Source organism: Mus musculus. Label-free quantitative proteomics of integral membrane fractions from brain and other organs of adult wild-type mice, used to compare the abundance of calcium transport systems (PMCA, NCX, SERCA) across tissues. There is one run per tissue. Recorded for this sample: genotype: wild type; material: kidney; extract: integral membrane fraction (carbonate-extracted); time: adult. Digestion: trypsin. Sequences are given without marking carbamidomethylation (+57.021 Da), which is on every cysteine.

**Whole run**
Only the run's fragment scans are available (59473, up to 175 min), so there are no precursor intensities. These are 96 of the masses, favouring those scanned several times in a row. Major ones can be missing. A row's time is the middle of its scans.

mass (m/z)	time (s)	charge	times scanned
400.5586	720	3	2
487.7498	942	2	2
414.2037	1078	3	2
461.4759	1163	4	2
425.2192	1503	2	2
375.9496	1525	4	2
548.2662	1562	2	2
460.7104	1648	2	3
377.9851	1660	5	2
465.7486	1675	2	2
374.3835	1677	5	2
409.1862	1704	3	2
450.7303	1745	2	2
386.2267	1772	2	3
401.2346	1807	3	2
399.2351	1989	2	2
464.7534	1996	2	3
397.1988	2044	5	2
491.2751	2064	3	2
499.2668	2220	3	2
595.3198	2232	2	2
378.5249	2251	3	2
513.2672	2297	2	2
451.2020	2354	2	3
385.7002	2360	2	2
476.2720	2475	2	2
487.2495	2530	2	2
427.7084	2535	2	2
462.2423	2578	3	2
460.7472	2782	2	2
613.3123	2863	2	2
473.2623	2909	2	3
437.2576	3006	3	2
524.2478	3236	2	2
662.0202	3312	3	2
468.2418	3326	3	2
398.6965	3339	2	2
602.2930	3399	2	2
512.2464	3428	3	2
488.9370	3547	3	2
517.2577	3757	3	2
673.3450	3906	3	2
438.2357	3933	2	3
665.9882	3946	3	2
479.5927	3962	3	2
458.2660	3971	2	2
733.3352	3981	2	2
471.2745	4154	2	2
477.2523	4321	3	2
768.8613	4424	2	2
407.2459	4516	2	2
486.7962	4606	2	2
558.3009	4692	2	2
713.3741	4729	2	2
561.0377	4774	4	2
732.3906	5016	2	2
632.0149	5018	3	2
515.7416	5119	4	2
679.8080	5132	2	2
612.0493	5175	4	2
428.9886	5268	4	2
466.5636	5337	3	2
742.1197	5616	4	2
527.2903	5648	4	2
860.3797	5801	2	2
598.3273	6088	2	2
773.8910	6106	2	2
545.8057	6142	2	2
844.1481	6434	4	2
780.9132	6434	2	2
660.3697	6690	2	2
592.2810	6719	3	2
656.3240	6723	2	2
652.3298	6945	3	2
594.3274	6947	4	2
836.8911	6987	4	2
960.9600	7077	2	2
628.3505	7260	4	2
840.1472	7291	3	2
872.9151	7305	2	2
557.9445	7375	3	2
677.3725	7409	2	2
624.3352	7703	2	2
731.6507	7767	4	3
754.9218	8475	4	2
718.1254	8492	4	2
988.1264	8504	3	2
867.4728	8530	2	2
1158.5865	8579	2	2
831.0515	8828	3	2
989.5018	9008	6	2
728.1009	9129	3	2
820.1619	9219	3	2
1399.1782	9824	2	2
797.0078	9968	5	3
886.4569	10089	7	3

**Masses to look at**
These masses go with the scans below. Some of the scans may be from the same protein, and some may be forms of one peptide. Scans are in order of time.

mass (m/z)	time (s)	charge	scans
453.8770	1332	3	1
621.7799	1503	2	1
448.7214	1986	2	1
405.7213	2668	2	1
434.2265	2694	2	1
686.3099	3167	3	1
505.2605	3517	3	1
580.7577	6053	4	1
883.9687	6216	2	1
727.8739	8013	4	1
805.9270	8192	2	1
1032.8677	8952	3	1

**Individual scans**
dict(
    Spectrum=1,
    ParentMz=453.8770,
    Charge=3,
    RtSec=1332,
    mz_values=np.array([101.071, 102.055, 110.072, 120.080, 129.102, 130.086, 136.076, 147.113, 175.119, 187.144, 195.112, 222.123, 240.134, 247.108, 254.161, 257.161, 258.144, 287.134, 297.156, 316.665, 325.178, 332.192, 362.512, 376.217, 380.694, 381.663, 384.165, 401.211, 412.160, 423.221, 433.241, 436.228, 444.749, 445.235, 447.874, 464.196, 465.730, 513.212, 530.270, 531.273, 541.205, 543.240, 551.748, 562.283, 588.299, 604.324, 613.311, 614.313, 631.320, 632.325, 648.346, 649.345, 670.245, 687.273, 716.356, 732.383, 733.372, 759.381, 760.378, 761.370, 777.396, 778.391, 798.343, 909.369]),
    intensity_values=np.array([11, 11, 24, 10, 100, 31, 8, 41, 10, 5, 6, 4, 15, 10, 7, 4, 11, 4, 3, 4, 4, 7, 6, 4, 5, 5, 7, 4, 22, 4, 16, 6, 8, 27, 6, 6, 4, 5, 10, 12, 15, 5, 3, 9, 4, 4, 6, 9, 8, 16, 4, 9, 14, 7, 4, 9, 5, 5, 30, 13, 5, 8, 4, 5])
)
Peptide candidates:
1. [-17.0265]-QYHEEKETGQK	0.99
Ions assigned: y1-H2O = 129.102; y1 = 147.113; y1-NH3 = 130.086; imm. H = 110.072; b3 = 412.160; y4 = 433.241; b4 = 541.205; b5 = 670.245; imm. Q = 101.071; imm. E = 102.055; y2-NH3 = 258.144; a2 = 247.108; y5 = 562.283; imm. Y = 136.076; a3 = 384.165; y3 = 332.192; b7^2+ = 464.196; prec-H2O^3+ = 447.874; y9^3+ = 362.512; b7-H2O = 909.369; a4 = 513.212; y2-H2O = 257.161; y8-H2O^2+ = 465.730; internal TGQ = 287.134; b6 = 798.343; y7-H2O^2+ = 401.211

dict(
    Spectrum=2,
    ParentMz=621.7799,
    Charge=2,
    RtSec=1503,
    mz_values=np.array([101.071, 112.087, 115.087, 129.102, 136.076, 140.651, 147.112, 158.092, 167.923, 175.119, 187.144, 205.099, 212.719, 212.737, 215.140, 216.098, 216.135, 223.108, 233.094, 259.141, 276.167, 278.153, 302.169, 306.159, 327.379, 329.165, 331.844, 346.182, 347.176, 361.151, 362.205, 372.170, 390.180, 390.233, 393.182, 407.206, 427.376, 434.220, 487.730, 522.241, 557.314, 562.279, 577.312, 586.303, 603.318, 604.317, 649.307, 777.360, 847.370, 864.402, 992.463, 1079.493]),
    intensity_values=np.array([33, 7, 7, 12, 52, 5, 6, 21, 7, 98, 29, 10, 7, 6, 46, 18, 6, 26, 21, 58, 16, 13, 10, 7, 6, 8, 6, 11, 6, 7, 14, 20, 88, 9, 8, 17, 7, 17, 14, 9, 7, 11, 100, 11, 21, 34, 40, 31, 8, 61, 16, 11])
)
Peptide candidates:
1. YSQSQSQQMR	0.99
Ions assigned: y1 = 175.119; y7 = 864.402; imm. Y = 136.076; y5 = 649.307; imm. Q = 101.071; y6 = 777.360; a2 = 223.108; y1-NH3 = 158.092; b2-H2O = 233.094; y3 = 434.220; y8 = 992.463; y8-H2O^2+ = 487.730; y9 = 1079.493; y4 = 562.279; y7-NH3 = 847.370; y2 = 306.159; b3-H2O = 361.151; imm. R-NH3 = 112.087

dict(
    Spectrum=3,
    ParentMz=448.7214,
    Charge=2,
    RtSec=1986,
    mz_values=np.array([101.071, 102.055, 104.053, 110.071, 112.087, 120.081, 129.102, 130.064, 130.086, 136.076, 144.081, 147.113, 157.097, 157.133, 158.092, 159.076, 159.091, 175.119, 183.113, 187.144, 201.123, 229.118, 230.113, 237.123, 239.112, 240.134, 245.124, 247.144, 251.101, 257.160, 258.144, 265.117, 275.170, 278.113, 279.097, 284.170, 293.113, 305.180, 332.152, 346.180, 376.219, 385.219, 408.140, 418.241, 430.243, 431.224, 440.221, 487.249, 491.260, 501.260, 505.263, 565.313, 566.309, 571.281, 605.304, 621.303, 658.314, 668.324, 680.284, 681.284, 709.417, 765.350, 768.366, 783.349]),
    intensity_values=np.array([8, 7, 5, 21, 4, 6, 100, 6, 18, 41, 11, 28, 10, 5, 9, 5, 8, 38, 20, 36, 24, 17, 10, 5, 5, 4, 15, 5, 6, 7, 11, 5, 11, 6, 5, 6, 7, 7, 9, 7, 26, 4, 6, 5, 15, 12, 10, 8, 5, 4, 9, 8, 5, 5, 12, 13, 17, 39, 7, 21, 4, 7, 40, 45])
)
Peptide candidates:
1. LDYETQK	0.99
Ions assigned: y1-H2O = 129.102; y6 = 783.349; imm. Y = 136.076; y5 = 668.324; y1 = 147.113; y3 = 376.219; a2 = 201.123; y1-NH3 = 130.086; b2 = 229.118; y2-NH3 = 258.144; y2 = 275.170; y4 = 505.263; imm. Q = 101.071; y4-H2O = 487.249; imm. E = 102.055; y2-H2O = 257.160; internal DYE = 408.140
Likely interfering peptide: KYNWSAK [z=2] - y3 = 305.180; y4 = 491.260; y5 = 605.304; y6 = 768.366

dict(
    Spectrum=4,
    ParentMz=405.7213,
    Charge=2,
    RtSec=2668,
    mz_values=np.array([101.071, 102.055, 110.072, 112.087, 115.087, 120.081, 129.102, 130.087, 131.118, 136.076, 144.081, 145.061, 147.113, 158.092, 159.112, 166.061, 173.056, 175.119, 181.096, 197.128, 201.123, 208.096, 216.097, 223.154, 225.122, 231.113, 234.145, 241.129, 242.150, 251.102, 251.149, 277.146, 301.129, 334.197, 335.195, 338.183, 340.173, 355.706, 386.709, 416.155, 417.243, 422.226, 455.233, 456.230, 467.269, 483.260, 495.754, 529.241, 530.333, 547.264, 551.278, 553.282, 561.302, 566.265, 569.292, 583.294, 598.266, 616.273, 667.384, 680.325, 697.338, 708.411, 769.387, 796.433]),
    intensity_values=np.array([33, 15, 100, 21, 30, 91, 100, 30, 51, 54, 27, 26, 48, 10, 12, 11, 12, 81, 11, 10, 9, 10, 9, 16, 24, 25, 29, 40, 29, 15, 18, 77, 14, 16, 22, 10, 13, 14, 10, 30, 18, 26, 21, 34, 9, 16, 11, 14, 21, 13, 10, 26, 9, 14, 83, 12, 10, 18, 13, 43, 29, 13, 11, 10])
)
Peptide candidates:
1. LQFSTSK	0.99
Ions assigned: y1-H2O = 129.102; imm. F = 120.081; y5 = 569.292; y1 = 147.113; y6-NH3 = 680.325; imm. Q = 101.071; y1-NH3 = 130.087; y2 = 234.145; b2 = 242.150; y4 = 422.226; b2-NH3 = 225.122; y3 = 335.195; y6-H2O^2+ = 340.173; y5-H2O = 551.278

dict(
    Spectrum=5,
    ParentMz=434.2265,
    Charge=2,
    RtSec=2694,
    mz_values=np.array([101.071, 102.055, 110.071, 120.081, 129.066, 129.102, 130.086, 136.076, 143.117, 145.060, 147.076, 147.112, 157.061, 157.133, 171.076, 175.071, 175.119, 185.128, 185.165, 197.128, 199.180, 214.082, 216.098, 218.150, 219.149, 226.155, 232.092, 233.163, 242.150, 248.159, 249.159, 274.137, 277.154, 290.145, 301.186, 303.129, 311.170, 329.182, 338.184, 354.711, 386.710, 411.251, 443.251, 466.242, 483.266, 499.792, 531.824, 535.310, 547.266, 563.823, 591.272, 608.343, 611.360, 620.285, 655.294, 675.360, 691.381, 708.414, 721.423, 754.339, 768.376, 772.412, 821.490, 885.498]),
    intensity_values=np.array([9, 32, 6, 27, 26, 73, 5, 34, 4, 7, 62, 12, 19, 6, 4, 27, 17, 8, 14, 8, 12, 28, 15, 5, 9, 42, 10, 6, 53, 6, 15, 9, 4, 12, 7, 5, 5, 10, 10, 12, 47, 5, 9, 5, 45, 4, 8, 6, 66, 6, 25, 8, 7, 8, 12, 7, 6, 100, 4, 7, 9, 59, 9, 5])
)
Peptide candidates:
1. VLEDYTK	0.90
Ions assigned: y1-H2O = 129.102; imm. Y = 136.076; imm. E = 102.055; a2 = 185.165; y1 = 147.112; y5 = 655.294; y6 = 768.376; b5 = 620.285; y2 = 248.159; y1-NH3 = 130.086
Likely interfering peptide: SSGALLPKPQM[+15.9949]R [z=3] - b2 = 175.071; y1 = 175.119; b3 = 232.092; b4 = 303.129; y4 = 547.266; y5 = 675.360; y6 = 772.412; y7 = 885.498

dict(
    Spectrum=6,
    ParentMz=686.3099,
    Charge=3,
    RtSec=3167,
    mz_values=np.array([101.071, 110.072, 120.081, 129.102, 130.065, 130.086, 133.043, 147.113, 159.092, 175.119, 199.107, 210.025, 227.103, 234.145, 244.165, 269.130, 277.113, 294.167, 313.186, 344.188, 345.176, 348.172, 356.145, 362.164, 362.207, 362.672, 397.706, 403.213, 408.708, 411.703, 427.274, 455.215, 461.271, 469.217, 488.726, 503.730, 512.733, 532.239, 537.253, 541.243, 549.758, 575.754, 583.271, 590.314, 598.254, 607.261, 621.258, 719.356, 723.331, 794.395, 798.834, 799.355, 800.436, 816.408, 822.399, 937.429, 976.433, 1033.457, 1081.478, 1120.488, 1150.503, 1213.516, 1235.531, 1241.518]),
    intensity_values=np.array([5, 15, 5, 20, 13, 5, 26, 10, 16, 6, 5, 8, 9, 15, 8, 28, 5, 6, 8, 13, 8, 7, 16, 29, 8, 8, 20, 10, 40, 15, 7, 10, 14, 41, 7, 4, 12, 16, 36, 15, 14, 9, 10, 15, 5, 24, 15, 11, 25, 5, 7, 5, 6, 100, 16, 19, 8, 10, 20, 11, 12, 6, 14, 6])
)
Peptide candidates:
1. HRQDWVDSGCPEEVQSK	0.99
Ions assigned: y7 = 816.408; b7^2+ = 469.217; y7^2+ = 408.708; b4 = 537.253; b4^2+ = 269.130; imm. C(cam) = 133.043; b5 = 723.331; b9 = 1081.478; y1-H2O = 129.102; b7 = 937.429; b6 = 822.399; internal PEE = 356.145; imm. W = 159.092; b9-H2O^2+ = 532.239; b9^2+ = 541.243; y2 = 234.145; b6^2+ = 411.703; imm. H = 110.072; y5 = 590.314; b10^2+ = 621.258; y4 = 461.271; b8^2+ = 512.733; y6 = 719.356; y10 = 1120.488; y1 = 147.113; internal PEEVQ = 583.271; internal PEEV = 455.215; y9 = 1033.457; internal PE = 227.103; y3-NH3 = 345.176; y8 = 976.433; y3 = 362.207; y8^2+ = 488.726; b13^2+ = 798.834; b10 = 1241.518; a10 = 1213.516; b2 = 294.167; internal PE-CO = 199.107; y1-NH3 = 130.086; imm. Q = 101.071; b8-H2O^2+ = 503.730

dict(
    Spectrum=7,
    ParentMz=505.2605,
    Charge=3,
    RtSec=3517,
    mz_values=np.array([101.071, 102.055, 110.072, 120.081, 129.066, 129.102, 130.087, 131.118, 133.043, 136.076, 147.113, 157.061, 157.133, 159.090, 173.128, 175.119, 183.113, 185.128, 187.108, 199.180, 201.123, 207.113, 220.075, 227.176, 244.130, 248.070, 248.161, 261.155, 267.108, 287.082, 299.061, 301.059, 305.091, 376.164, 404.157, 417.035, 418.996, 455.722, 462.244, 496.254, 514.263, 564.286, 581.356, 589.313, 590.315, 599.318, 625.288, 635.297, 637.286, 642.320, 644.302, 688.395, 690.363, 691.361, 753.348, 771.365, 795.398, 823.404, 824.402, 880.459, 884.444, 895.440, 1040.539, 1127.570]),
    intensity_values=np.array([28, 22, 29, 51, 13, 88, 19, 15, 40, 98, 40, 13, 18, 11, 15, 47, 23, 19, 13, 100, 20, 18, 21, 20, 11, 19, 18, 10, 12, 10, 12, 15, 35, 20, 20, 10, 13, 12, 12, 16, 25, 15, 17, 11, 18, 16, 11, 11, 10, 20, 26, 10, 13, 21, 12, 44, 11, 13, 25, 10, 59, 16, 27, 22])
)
Peptide candidates:
1. LLCSGVIEQHETK	0.99
Ions assigned: a2 = 199.180; y1-H2O = 129.102; y7 = 884.444; y6 = 771.365; y1 = 147.113; imm. C(cam) = 133.043; internal CSG = 305.091; imm. H = 110.072; imm. Q = 101.071; y9 = 1040.539; y11^2+ = 644.302; y4 = 514.263; imm. E = 102.055; y10 = 1127.570; b2 = 227.176; internal CSGV = 404.157; y5 = 642.320; y1-NH3 = 130.087; y2 = 248.161; y4-H2O = 496.254; y10^2+ = 564.286; y6-H2O = 753.348; y11-H2O^2+ = 635.297; internal SGV = 244.130; internal CSG-H2O = 287.082

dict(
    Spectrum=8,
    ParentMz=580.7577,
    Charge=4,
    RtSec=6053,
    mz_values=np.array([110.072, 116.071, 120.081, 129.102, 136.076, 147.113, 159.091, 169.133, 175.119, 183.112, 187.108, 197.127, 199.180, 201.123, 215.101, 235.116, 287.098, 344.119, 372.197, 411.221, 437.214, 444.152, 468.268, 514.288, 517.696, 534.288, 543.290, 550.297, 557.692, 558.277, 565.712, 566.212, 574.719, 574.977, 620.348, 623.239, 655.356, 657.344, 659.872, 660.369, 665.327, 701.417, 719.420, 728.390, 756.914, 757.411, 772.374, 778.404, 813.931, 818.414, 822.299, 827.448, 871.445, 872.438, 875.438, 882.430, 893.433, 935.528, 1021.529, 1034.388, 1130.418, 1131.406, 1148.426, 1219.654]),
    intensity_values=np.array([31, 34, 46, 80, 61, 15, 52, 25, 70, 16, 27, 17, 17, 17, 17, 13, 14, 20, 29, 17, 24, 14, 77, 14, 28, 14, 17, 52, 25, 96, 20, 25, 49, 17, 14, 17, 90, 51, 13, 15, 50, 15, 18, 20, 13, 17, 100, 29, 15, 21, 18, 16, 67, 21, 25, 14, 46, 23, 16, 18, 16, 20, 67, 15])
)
Peptide candidates: no reliable match

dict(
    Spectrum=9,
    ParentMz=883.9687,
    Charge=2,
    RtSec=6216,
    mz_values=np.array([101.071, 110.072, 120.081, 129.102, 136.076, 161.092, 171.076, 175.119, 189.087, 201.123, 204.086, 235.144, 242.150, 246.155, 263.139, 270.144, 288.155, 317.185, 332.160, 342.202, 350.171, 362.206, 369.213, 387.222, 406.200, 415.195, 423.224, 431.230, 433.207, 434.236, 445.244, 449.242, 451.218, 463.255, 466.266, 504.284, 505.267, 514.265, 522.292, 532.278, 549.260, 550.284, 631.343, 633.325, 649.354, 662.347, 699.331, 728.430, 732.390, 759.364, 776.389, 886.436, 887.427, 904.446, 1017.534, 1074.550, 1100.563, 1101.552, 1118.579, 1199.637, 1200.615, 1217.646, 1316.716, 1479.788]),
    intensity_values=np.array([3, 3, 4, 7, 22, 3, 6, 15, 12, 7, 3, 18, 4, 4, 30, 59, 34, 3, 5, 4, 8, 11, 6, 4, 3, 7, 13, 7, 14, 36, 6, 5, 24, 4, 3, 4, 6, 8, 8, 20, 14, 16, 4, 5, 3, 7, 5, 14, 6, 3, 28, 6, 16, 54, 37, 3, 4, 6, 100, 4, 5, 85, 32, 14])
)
Peptide candidates:
1. TSVYVVTIQNIDSTAR	0.99
Ions assigned: y10 = 1118.579; y11 = 1217.646; b3-H2O = 270.144; y8 = 904.446; y9 = 1017.534; y4 = 434.236; b3 = 288.155; y12 = 1316.716; internal VY = 263.139; y7 = 776.389; b4 = 451.218; imm. Y = 136.076; b5-H2O = 532.278; internal VY-CO = 235.144; b5 = 550.284; y8-NH3 = 887.427; y1 = 175.119; y5 = 549.260; y13 = 1479.788; b4-H2O = 433.207; a4 = 423.224; b2 = 189.087; internal VYV = 362.206; internal SVY = 350.171; a5 = 522.292; internal VT = 201.123; y6 = 662.347; y8-H2O = 886.436; b2-H2O = 171.076; y10-NH3 = 1101.552; b7-H2O = 732.390; y11-NH3 = 1200.615; internal SVY-H2O = 332.160; internal SVYV = 449.242; internal IQ = 242.150; b6-H2O = 631.343; y10-H2O = 1100.563; y2 = 246.155; y11-H2O = 1199.637; internal YVVT = 463.255; a2 = 161.092; y7-NH3 = 759.364; imm. Q = 101.071; b6 = 649.354

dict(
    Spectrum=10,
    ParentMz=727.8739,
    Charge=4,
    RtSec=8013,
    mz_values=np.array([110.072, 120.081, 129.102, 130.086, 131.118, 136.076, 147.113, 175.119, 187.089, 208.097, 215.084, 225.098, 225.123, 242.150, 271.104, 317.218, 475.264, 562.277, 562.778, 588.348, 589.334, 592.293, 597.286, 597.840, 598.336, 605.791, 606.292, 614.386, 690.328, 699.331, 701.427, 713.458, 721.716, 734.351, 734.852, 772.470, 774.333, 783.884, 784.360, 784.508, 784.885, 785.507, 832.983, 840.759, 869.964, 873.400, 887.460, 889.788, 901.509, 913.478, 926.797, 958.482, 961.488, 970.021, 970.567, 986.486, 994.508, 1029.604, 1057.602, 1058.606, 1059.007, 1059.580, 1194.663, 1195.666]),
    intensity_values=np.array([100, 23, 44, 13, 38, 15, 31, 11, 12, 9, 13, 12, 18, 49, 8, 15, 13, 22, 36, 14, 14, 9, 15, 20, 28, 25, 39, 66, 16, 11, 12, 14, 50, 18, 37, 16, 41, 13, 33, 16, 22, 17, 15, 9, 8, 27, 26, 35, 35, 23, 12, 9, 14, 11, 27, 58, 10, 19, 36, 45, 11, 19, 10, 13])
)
Peptide candidates:
1. LQFSTSKEDVGANMEEIKEALIQATR	0.90
Ions assigned: b2 = 242.150; y24^3+ = 889.788; y8 = 901.509; y16^2+ = 887.460; imm. F = 120.081; y9 = 1029.604; b2-NH3 = 225.123; y7 = 772.470; y5 = 588.348; y4 = 475.264; y6 = 701.427; y1 = 175.119; y18^2+ = 994.508; y23^3+ = 840.759

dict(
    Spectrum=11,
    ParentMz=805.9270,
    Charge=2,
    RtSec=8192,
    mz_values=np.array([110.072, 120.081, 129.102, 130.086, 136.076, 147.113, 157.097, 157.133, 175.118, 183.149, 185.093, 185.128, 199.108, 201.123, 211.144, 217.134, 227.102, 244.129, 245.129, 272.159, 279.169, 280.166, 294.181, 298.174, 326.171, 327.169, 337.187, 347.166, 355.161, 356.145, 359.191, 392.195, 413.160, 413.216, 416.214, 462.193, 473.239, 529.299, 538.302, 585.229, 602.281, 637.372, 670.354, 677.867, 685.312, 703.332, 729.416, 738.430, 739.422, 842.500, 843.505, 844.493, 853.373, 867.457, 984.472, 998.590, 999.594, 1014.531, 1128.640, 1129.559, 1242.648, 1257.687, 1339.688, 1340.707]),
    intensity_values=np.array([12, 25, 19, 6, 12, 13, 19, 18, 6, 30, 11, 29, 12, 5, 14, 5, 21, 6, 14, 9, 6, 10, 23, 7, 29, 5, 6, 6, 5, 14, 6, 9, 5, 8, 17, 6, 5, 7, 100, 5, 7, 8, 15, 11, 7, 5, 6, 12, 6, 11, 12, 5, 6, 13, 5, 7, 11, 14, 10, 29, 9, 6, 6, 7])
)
Peptide candidates:
1. LASPLDFETVPFFK	0.99
Ions assigned: y4 = 538.302; internal PL-CO = 183.149; b2 = 185.128; y9 = 1129.559; internal PLD = 326.171; imm. F = 120.081; y2 = 294.181; y1-H2O = 129.102; internal SP-CO = 157.097; a2 = 157.133; y11^2+ = 670.354; internal PF = 245.129; internal PL = 211.144; y8 = 1014.531; y1 = 147.113; y7 = 867.457; y6 = 738.430; internal SP = 185.093; internal SPL-H2O = 280.166; internal PFF = 392.195; y10 = 1242.648; b3 = 272.159; y5 = 637.372; internal SPL = 298.174; internal PLDFE = 602.281; y11 = 1339.688; y1-NH3 = 130.086; internal PF-CO = 217.134; internal TV = 201.123; internal PLDFET = 703.332; internal PLDF = 473.239

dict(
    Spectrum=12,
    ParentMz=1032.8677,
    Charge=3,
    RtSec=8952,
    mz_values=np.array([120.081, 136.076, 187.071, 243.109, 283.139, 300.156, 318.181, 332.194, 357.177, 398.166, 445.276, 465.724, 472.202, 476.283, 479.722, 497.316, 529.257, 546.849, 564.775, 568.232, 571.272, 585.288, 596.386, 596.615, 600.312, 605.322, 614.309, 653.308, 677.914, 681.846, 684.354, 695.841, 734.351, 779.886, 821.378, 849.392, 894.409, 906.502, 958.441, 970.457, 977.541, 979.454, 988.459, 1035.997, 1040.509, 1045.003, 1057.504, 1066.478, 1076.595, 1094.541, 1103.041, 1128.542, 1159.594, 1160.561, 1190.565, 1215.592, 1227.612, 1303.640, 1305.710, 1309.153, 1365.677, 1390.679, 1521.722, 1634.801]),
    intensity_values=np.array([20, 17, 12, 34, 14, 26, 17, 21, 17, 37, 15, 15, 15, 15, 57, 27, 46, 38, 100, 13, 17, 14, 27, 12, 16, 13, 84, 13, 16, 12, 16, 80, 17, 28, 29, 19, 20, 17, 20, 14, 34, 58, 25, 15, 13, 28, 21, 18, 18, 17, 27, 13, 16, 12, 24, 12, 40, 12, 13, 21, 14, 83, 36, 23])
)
Peptide candidates:
1. GLFIDCNLLSSQVACLTQVAANYLIGQK	0.90
Ions assigned: y9 = 977.541; y3 = 332.194; imm. F = 120.081; b3 = 318.181; y8 = 906.502; imm. Y = 136.076; y4 = 445.276; y12 = 1305.710

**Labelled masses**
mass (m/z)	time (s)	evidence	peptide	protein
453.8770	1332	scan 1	[-17.0265]-QYHEEKETGQK	Erlec1
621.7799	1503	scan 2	YSQSQSQQMR	Atp13a3
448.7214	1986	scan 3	LDYETQK	Cdhr2
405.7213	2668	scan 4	LQFSTSK	Cdhr2
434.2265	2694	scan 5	VLEDYTK	Atp13a3
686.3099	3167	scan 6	HRQDWVDSGCPEEVQSK	Plxdc2
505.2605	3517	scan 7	LLCSGVIEQHETK	Sugct
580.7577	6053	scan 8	unknown	-
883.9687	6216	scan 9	TSVYVVTIQNIDSTAR	Cdhr2
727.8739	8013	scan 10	LQFSTSKEDVGANMEEIKEALIQATR	Cdhr2
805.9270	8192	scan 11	LASPLDFETVPFFK	Cdhr2
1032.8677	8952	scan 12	GLFIDCNLLSSQVACLTQVAANYLIGQK	Sugct

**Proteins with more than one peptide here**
- Scans 2 and 5: 2 peptides of Polyamine-transporting ATPase 13A3 (Atp13a3, Q5XF89). These scans cover residues 125-134 and 670-676 of its 1219 residues.
- Scans 3, 4, 9, 10 and 11: 5 peptides of Cadherin-related family member 2 (Cdhr2, E9Q7P9). These scans cover residues 81-94, 765-771 and 1049-1090 of its 1308 residues.
- Scans 7 and 12: 2 peptides of Succinyl-CoA:glutarate CoA-transferase (Sugct, Q7TNE1). These scans cover residues 227-254 and 424-436 of its 436 residues.